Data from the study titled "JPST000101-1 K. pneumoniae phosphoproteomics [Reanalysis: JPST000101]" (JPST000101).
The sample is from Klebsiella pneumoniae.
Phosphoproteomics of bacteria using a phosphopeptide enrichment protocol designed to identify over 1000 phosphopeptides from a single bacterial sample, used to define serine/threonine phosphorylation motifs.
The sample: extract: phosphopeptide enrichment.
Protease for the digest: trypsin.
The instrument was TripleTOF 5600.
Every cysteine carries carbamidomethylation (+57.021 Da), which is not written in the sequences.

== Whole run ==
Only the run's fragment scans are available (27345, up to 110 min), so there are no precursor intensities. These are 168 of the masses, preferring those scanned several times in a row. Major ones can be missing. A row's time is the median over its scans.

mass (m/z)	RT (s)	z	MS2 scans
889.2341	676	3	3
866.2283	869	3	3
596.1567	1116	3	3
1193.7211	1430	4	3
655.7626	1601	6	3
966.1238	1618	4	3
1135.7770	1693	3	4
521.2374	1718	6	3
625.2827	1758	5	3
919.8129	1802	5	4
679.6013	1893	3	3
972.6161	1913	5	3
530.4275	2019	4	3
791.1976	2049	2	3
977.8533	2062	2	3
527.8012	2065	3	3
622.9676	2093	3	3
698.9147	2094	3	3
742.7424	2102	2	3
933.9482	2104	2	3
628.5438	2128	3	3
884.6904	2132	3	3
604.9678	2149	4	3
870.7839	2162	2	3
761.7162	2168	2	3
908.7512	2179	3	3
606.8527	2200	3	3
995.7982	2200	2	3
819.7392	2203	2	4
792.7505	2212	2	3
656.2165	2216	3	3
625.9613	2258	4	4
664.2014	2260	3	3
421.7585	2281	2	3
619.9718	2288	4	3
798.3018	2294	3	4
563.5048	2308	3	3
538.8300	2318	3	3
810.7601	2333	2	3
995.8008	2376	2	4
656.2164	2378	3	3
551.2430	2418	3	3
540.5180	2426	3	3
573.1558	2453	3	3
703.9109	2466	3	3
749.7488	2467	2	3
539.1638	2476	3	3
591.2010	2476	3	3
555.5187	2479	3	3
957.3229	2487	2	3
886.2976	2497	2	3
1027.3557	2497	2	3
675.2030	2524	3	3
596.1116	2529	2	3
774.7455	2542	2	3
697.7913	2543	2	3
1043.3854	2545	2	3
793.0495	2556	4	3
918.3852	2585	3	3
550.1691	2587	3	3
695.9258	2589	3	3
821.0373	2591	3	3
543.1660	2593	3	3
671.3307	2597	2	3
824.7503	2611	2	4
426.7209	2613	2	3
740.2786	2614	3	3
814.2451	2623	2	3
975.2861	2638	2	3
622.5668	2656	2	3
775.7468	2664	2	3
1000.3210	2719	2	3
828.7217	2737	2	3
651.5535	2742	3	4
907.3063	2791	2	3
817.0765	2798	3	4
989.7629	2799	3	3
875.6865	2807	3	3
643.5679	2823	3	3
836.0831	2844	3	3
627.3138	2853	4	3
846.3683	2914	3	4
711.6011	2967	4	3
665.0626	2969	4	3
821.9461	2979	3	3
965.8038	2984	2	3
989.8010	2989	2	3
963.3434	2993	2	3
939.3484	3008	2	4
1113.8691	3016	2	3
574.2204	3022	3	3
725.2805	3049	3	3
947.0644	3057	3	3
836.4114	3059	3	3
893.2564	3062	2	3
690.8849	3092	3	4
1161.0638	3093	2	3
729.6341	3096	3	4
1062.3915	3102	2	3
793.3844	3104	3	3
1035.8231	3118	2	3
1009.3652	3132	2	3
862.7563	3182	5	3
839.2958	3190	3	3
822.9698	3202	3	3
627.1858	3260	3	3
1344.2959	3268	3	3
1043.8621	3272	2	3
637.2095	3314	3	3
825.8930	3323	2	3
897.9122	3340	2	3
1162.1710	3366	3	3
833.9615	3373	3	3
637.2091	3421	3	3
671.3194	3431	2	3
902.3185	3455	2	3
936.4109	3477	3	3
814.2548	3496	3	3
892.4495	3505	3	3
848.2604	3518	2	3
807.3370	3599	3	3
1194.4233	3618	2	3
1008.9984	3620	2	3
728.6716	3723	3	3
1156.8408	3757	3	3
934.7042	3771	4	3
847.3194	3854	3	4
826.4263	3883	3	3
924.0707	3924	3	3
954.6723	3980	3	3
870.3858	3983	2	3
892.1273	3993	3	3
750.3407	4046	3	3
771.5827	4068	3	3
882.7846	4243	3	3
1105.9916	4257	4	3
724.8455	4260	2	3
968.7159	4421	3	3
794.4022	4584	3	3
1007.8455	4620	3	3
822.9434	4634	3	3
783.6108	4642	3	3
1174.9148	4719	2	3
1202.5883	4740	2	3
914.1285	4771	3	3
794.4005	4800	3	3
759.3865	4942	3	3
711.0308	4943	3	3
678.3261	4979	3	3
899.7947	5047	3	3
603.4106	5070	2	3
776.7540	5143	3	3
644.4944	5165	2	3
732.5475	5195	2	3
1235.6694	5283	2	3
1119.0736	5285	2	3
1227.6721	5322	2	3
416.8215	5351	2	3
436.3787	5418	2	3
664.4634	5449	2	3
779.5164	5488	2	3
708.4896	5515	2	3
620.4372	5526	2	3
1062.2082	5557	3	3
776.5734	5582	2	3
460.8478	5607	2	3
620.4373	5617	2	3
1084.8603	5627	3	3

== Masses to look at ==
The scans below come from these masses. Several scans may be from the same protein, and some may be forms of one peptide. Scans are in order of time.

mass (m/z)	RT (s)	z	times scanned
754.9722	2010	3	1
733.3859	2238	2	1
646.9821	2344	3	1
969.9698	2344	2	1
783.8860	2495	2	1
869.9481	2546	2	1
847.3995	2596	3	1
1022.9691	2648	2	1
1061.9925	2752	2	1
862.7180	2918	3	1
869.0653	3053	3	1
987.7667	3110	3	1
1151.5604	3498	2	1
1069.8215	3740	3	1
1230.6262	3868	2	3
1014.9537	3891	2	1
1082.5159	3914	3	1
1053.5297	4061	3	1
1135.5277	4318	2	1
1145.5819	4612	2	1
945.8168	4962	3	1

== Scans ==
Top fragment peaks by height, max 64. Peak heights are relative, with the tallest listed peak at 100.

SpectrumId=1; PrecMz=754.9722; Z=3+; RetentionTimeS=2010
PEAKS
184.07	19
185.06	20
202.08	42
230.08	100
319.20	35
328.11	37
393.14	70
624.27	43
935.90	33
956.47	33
Interpreted peaks:
202.08  a2
230.08  b2
319.20  y3
328.11  int(PDD)
393.14  b3
624.27  y15(3+)
935.90  y15(2+)
956.47  y8
Peptide matches:
* NDYPDDY(+79.97)SEKHEEELTAK (tentative, 40%)
* NDYPDDYS(+79.97)EKHEEELTAK (doubtful, 20%)
* none of these (tentative, 40%)
The fragments leave the site open.
Source protein: Glycerol-3-phosphate transporter (B5L96_28120, A0A422ZMG1), if the peptide is right

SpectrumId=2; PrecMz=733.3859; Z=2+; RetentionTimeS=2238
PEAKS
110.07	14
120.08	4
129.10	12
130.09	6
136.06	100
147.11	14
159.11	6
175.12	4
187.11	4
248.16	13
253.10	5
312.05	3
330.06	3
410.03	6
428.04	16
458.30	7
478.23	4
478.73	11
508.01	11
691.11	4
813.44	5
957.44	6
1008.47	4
Interpreted peaks:
110.07  imm H
129.10  y1-18
130.09  y1-17
147.11  y1
159.11  a2
187.11  b2
248.16  y2
458.30  y4
813.44  y8
1008.47  b10
Peptide matches:
* SVIDHTGPSNPLTK (fairly confident, 90%)
Source protein: Cytochrome d ubiquinol oxidase subunit II (cydB_1, A0A7H9Z1R4)

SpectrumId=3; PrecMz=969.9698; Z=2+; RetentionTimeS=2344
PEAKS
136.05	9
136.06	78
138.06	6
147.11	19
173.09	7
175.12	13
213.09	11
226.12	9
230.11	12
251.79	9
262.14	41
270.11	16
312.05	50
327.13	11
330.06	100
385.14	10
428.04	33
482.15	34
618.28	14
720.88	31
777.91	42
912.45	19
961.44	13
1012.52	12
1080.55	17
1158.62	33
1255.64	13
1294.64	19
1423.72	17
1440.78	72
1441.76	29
Interpreted peaks:
147.11  y1
213.09  int(PD)
262.14  y2
270.11  b3
327.13  int(PDN)
385.14  b4
482.15  b5-17
720.88  y13(2+)
777.91  y14(2+)
912.45  y17(2+)
961.44  p-17(2+)
1158.62  y10
1255.64  y11-17
1423.72  y13-17
1440.78  y13
Peptide matches:
* DGPDNPANGPRPLYNVDK (fairly confident, 90%)
Source protein: Membrane protein insertase YidC (yidC, A6TG08)

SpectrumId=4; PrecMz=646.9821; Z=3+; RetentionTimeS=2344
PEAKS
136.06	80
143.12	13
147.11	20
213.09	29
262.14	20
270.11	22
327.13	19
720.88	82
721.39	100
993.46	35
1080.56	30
The same neutral mass as scan 3, in a different charge state and at about the same time. Shared peaks include scan 3's b3, y1, y2 and y13(2+).
Interpreted peaks:
147.11  y1
262.14  y2
270.11  b3
327.13  int(PDN)
720.88  y13(2+)
721.39  y13(2+) 13C
Peptide matches:
* DGPDNPANGPRPLYNVDK (tentative, 60%)
* none of these (tentative, 40%)
Source protein: Membrane protein insertase YidC (yidC, A6TG08), if the peptide is right

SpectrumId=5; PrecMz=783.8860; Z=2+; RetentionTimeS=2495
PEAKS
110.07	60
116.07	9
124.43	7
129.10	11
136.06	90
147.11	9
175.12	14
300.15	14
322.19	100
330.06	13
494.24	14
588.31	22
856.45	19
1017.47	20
Interpreted peaks:
110.07  imm H
175.12  y1
300.15  b3
322.19  y2
494.24  y4
1017.47  y9
Peptide matches:
* GELLHHTLGDGDFR (fairly confident, 90%)
Source protein: Indolepyruvate decarboxylase (FXN67_06435, A0A485UPY0)

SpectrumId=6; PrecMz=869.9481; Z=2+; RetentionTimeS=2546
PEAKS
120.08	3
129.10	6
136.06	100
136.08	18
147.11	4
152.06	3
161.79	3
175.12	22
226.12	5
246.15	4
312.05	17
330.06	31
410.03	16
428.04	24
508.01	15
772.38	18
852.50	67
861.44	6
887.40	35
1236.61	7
Interpreted peaks:
120.08  imm F
175.12  y1
772.38  b7
852.50  y7
887.40  b8
Peptide matches:
* QAFRPGDDPQPLIER (fairly confident, 90%)
Source protein: 2-oxoadipate dioxygenase/decarboxylase (DM078_15505, A0AB73W212)

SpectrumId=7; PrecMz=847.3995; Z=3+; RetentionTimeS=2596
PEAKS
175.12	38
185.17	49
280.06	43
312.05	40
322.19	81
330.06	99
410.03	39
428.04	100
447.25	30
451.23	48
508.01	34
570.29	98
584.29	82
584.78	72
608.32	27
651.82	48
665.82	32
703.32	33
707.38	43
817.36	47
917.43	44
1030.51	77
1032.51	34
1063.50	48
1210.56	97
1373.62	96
Interpreted peaks:
175.12  y1
322.19  y2
451.23  y3
584.29  b11(2+)
608.32  b6
665.82  b12(2+)
703.32  y5
707.38  b7
817.36  y6
1030.51  b10
1063.50  y8
1210.56  y9
1373.62  y10
Peptide matches:
* APRPGEVHGEHYFFVNHDEFR (confident, 99%)
Source protein: Guanylate kinase (gmk, A0A0J4XEH1)

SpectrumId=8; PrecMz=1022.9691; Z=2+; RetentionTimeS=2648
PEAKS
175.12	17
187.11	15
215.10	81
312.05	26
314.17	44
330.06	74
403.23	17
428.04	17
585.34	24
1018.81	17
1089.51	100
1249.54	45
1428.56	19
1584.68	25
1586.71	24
Interpreted peaks:
175.12  y1
187.11  a2
215.10  b2
314.17  b3
403.23  y3
1089.51  y9
1249.54  y10
1584.68  y13
Peptide matches:
* DVVFPTHCPVCQSDVER (fairly confident, 90%)
Source protein: DNA ligase (ligA, A6TC47)

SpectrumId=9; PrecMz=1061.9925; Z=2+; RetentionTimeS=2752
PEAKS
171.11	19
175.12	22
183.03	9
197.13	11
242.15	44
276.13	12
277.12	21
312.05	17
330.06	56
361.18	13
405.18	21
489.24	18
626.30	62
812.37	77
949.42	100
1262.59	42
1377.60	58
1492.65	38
Interpreted peaks:
171.11  b2
175.12  y1
242.15  b3
276.13  int(GAF)
277.12  int(FE)
361.18  y3
405.18  int(GAFE)
489.24  y4
626.30  y5
812.37  y7
949.42  y8
1262.59  y11
1377.60  y12
1492.65  y13
Peptide matches:
* IGAFEIDDAELHGEHQGER (confident, 99%)
Source protein: YebV family protein (G4V31_12545, A0A6B2HLC6)

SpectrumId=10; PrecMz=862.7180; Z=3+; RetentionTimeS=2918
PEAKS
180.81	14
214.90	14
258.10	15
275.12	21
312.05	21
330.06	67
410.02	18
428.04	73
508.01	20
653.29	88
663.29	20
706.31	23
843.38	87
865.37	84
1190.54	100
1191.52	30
Interpreted peaks:
275.12  b2
653.29  y5
663.29  b10(2+)
843.38  b6
865.37  y7
1190.54  y10
Peptide matches:
* HHEYLYHVMDAPEVPDAEYDR (fairly confident, 90%)
Source protein: DNA ligase (ligA, A6TC47)

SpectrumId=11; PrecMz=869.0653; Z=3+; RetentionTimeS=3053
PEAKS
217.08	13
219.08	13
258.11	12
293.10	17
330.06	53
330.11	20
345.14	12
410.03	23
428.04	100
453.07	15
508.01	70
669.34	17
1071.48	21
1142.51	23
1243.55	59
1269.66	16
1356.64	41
Interpreted peaks:
219.08  b2
330.11  b3-18
345.14  int(SEQ)
669.34  y5
1071.48  y9
1142.51  y10
1243.55  y11
1356.64  y12
Peptide matches:
* MSEQITCSQALLTAGNACHEIDR (fairly confident, 90%)
Source protein: Indolepyruvate decarboxylase (FXN67_06435, A0A485UPY0)

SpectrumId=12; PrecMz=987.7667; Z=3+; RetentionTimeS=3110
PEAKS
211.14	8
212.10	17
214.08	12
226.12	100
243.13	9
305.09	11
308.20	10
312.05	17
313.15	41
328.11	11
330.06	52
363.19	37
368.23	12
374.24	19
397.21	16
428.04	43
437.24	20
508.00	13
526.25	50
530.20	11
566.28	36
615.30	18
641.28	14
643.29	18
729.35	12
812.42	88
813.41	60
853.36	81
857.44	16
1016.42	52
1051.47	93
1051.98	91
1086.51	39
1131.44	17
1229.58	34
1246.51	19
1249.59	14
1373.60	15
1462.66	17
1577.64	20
Interpreted peaks:
305.09  int(SCG)
308.20  int(LPP)
313.15  int(PQS)
328.11  int(PDD)
363.19  y3
437.24  int(PPIE)
526.25  y4
530.20  int(PQSCG)
566.28  int(PPIEE)
641.28  y5
643.29  int(PQSCGL)
729.35  int(PPIEEY)
853.36  y7
1016.42  y8
1051.47  y17(2+)
1131.44  y9
1373.60  y11
Peptide matches:
* DTPQSCGLPPIEEYKNDYPDDYSEK as its M+1 isotope (fairly confident, 90%)
Source protein: Glycerol-3-phosphate transporter (B5L96_28120, A0A422ZMG1)

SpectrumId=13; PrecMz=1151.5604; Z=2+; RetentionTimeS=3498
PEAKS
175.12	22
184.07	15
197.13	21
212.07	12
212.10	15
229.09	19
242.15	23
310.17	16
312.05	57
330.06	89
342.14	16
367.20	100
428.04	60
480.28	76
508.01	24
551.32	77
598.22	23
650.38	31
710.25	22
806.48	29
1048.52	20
Interpreted peaks:
212.07  b2-17
229.09  b2
242.15  int(AIG)
310.17  y2
367.20  y3
480.28  y4
551.32  y5
598.22  b6-17
650.38  y6
806.48  y8
Peptide matches:
* NNGTNNFYTANLGN(+0.98)GVVAIGYK (leaning, 70%)
* NNGTNNFYTAN(+0.98)LGNGVVAIGYK (doubtful, 10%)
* none of these (doubtful, 20%)
Source protein: Membrane protein insertase YidC (yidC, A6TG08), if the peptide is right

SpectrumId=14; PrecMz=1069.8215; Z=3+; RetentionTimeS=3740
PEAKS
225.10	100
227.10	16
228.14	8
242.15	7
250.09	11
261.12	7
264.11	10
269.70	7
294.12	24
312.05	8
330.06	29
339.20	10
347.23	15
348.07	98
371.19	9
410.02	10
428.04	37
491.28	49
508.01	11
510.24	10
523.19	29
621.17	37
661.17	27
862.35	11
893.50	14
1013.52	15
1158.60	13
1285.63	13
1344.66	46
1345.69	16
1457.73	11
Interpreted peaks:
225.10  b2
227.10  int(PE)
242.15  int(LQ)
294.12  b3-98
347.23  y3
371.19  int(ELQ)
491.28  y5
523.19  b5-98
621.17  b5
893.50  y9
1158.60  y11
1285.63  y23-17(2+)
1344.66  y13
Peptide matches:
* SHS(+79.97)NDPELQEYLEQLGEHQTTSIGSSLK (fairly confident, 90%)
Source protein: 3'(2'),5'-bisphosphate nucleotidase CysQ (cysQ, A6THC5)

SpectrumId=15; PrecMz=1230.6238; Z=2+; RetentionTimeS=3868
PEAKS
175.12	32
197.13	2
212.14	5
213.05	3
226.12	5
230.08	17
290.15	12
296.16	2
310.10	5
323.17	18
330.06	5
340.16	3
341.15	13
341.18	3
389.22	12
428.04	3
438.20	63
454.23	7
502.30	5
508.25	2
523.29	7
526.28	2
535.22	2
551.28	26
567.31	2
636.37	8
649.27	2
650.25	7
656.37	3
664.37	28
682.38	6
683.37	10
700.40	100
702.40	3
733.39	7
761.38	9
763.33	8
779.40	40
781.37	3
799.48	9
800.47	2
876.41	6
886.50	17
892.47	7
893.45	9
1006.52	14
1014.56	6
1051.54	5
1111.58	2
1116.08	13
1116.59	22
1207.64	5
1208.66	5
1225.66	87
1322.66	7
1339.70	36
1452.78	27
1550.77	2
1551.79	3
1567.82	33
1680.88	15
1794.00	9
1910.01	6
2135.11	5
Interpreted peaks:
175.12  y1
197.13  int(VP)
213.05  b2-17
226.12  int(PQ)
230.08  b2
290.15  y2
310.10  b3-17
323.17  int(PPQ)
340.16  int(PNQ)
341.15  int(PQD)
389.22  y3
438.20  int(PPQD)
454.23  int(PQDL)
502.30  y4
535.22  b5-17
551.28  int(PPQDL)
567.31  int(PQDLI)
649.27  b6-18
650.25  b6-17
664.37  int(PPQDLI)
682.38  y6-18
683.37  y6-17
700.40  y6
763.33  b7-17
799.48  y7
876.41  b8-17
886.50  y8
893.45  b8
1014.56  y9
1111.58  y10-17
1116.08  y20(2+)
1116.59  y20(2+) 13C
1207.64  y11-18
1225.66  y11
1322.66  y12-17
1339.70  y12
1452.78  y13
1550.77  y14-17
1567.82  y14
1680.88  y15
1794.00  y16
Peptide matches:
* DNPPQDLIDLNPNQSVPTLVDR (confident, 99%)
Source protein: Stringent starvation protein A (sspA, A0A927DUU0)

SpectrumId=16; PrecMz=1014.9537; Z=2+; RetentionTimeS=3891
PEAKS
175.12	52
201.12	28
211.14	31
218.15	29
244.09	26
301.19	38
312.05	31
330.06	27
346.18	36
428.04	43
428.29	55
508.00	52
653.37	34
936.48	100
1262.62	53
Interpreted peaks:
175.12  y1
201.12  b2
346.18  b3-18
653.37  y5
936.48  y7
Peptide matches:
* LSYASESSTS(+79.97)PWTTYLR (tentative, 40%)
* LSYASES(+79.97)STSPWTTYLR (doubtful, 10%)
* LSYASESS(+79.97)TSPWTTYLR (doubtful, 10%)
* LSYAS(+79.97)ESSTSPWTTYLR (doubtful, 5%)
* none of these (doubtful, 35%)
The fragments leave the site open.
Source protein: Glutamate dehydrogenase (gdhA_1, A0A060VIF0), if the peptide is right

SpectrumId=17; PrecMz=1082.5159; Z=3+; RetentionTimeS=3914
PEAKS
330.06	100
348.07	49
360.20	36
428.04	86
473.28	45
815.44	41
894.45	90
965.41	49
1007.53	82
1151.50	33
Interpreted peaks:
360.20  y3
473.28  y4
815.44  y7
894.45  b8
1007.53  b9
Peptide matches:
* HAQEFPLAIWQTGSGTQSNMNMNEVLANR as its M+1 isotope (tentative, 50%)
* none of these (tentative, 50%)
Source protein: Fumarate hydratase class II (fumC, A0ABD7NPN3), if the peptide is right

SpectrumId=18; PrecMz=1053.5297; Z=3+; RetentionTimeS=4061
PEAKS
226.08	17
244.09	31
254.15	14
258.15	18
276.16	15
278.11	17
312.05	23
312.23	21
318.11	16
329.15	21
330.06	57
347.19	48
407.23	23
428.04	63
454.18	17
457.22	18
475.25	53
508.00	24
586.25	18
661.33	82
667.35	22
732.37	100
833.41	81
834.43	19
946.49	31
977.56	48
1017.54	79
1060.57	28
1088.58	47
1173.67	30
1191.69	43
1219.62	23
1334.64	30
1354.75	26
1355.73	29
Interpreted peaks:
244.09  int(QD)
258.15  y2-18
276.16  y2
278.11  int(YN)
312.23  b3
318.11  int(DMA)
329.15  int(QAE)
347.19  y3
457.22  int(AWQA)
475.25  y4
661.33  y5
732.37  y6
833.41  y7
946.49  y8
977.56  b9
1017.54  y9
1060.57  b10-18
1088.58  y10
1173.67  b11-18
1191.69  b11
1219.62  y11
1334.64  y12
1354.75  b12
Peptide matches:
* IVVIQDHTATLYNEGGIDMAALTAWQAEK (confident, 99%)
Source protein: Glutamate dehydrogenase (gdhA_1, A0A060VIF0)

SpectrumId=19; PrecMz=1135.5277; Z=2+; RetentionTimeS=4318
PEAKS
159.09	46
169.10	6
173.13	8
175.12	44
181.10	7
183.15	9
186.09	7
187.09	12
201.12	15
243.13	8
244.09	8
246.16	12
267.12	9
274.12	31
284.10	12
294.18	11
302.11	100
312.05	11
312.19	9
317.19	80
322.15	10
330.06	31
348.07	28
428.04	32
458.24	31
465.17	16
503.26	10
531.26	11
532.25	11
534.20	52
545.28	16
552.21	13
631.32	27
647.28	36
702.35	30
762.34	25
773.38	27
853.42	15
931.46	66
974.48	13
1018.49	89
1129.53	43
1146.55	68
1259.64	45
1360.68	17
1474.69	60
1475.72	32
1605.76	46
Interpreted peaks:
159.09  imm W
173.13  int(SL-28)
175.12  y1
201.12  int(SL)
246.16  y2
274.12  a2
284.10  b2-18
302.11  b2
317.19  y3
465.17  b3
503.26  y5
534.20  b4-18
552.21  b4
631.32  y6
647.28  b5-18
702.35  y7
773.38  y8
931.46  y10
1018.49  y11
1129.53  y12-17
1146.55  y12
1259.64  y13
1360.68  y14
1605.76  y16
Peptide matches:
* DWYSLMNTIQSGTAAQADAAR (confident, 99%)
Source protein: Stringent starvation protein A (sspA, A0A927DUU0)

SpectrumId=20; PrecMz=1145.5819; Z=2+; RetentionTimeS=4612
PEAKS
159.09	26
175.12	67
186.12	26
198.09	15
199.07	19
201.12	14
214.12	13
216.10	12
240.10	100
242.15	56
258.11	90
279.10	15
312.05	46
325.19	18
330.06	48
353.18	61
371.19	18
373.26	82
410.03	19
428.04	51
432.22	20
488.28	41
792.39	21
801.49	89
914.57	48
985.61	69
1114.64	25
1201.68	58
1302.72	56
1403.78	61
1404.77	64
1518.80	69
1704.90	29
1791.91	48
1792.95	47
Interpreted peaks:
159.09  imm W
175.12  y1
198.09  int(QS-18)
201.12  int(LS)
216.10  int(QS)
240.10  b2-18
242.15  int(QL)
258.11  b2
353.18  b3-18
371.19  b3
373.26  y3
488.28  y4
801.49  y7
914.57  y8
985.61  y9
1114.64  y10
1201.68  y11
1302.72  y12
1403.78  y13
1518.80  y14
1704.90  y15
1791.91  y16
Peptide matches:
* EQLQSWDTTSEALSLLDVVR (confident, 99%)
Source protein: NAD-dependent malic enzyme (maeA, A6T9K7)

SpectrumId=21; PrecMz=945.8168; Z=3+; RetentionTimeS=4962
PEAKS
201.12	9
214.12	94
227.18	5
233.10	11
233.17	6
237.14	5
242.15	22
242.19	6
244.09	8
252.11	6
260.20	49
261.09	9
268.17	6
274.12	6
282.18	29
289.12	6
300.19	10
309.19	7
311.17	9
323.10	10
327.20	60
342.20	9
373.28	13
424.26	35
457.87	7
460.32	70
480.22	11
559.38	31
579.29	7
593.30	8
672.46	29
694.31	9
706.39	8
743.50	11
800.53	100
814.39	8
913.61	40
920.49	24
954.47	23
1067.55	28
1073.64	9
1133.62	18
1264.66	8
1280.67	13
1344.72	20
Interpreted peaks:
201.12  int(SI)
214.12  b2
227.18  int(LL)
237.14  int(HV)
242.15  int(LGA)
242.19  y2-18
252.11  int(NH)
260.20  y2
274.12  int(CL)
282.18  int(LVS-18)
300.19  int(LVS)
309.19  b3-18
327.20  b3
342.20  int(LLD)
373.28  y3
460.32  y4
480.22  int(DLNH)
559.38  y5
672.46  y6
743.50  y7
800.53  y8
913.61  y9
1073.64  y10
1280.67  b11
1344.72  y13-98
Peptide matches:
* NVLLDLNHVDFIDS(+79.97)SCLGALVSILK (leaning, 65%)
* NVLLDLNHVDFIDSS(+79.97)CLGALVSILK (doubtful, 35%)
The fragments leave the site open.
Source protein: Anti-sigma factor antagonist (NCTC9617_01565, A0A378F4P9)

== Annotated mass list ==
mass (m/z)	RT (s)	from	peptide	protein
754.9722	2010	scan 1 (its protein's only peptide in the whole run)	NDYPDDY(+79.97)SEKHEEELTAK (only a guess)	Glycerol-3-phosphate transporter (A0A422ZMG1), if the peptide is right (rests on one peptide)
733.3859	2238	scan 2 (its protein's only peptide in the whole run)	SVIDHTGPSNPLTK	Cytochrome d ubiquinol oxidase subunit II (A0A7H9Z1R4) (rests on one peptide)
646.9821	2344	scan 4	DGPDNPANGPRPLYNVDK (uncertain)	yidC, if the peptide is right
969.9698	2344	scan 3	DGPDNPANGPRPLYNVDK	yidC
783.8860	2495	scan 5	GELLHHTLGDGDFR	Indolepyruvate decarboxylase (A0A485UPY0)
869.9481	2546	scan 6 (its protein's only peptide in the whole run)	QAFRPGDDPQPLIER	2-oxoadipate dioxygenase/decarboxylase (A0AB73W212) (rests on one peptide)
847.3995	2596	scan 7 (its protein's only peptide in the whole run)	APRPGEVHGEHYFFVNHDEFR	gmk (rests on one peptide)
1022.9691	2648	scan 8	DVVFPTHCPVCQSDVER	ligA
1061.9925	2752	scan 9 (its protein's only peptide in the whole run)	IGAFEIDDAELHGEHQGER	YebV family protein (A0A6B2HLC6) (rests on one peptide)
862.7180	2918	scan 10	HHEYLYHVMDAPEVPDAEYDR	ligA
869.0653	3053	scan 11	MSEQITCSQALLTAGNACHEIDR	Indolepyruvate decarboxylase (A0A485UPY0)
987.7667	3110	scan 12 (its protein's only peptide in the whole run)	DTPQSCGLPPIEEYKNDYPDDYSEK as its M+1 isotope	Glycerol-3-phosphate transporter (A0A422ZMG1) (rests on one peptide)
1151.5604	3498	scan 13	NNGTNNFYTANLGN(+0.98)GVVAIGYK (uncertain)	yidC, if the peptide is right
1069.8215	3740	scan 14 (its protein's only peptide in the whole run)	SHS(+79.97)NDPELQEYLEQLGEHQTTSIGSSLK	cysQ (rests on one peptide)
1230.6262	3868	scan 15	DNPPQDLIDLNPNQSVPTLVDR	sspA
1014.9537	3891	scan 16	LSYASESSTS(+79.97)PWTTYLR (only a guess)	Glutamate dehydrogenase (A0A060VIF0), if the peptide is right
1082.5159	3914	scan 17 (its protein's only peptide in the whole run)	HAQEFPLAIWQTGSGTQSNMNMNEVLANR as its M+1 isotope (uncertain)	fumC, if the peptide is right (rests on one peptide)
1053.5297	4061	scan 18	IVVIQDHTATLYNEGGIDMAALTAWQAEK	Glutamate dehydrogenase (A0A060VIF0)
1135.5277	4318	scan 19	DWYSLMNTIQSGTAAQADAAR	sspA
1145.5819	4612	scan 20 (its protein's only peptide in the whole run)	EQLQSWDTTSEALSLLDVVR	maeA (rests on one peptide)
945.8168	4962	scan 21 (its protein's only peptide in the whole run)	NVLLDLNHVDFIDS(+79.97)SCLGALVSILK (site uncertain)	Anti-sigma factor antagonist (A0A378F4P9) (rests on one peptide)

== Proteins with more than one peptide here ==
- Scans 5 and 11: 2 peptides of Indolepyruvate decarboxylase (FXN67_06435, A0A485UPY0). These scans cover residues 111-124 and 129-151 of its 553 residues.
- Scans 8 and 10: 2 peptides of DNA ligase (ligA, A6TC47). These scans cover residues 17-37 and 401-417 of its 671 residues.
- Scans 15 and 19: 2 peptides of Stringent starvation protein A (sspA, A0A927DUU0). These scans cover residues 44-65 and 109-129 of its 213 residues.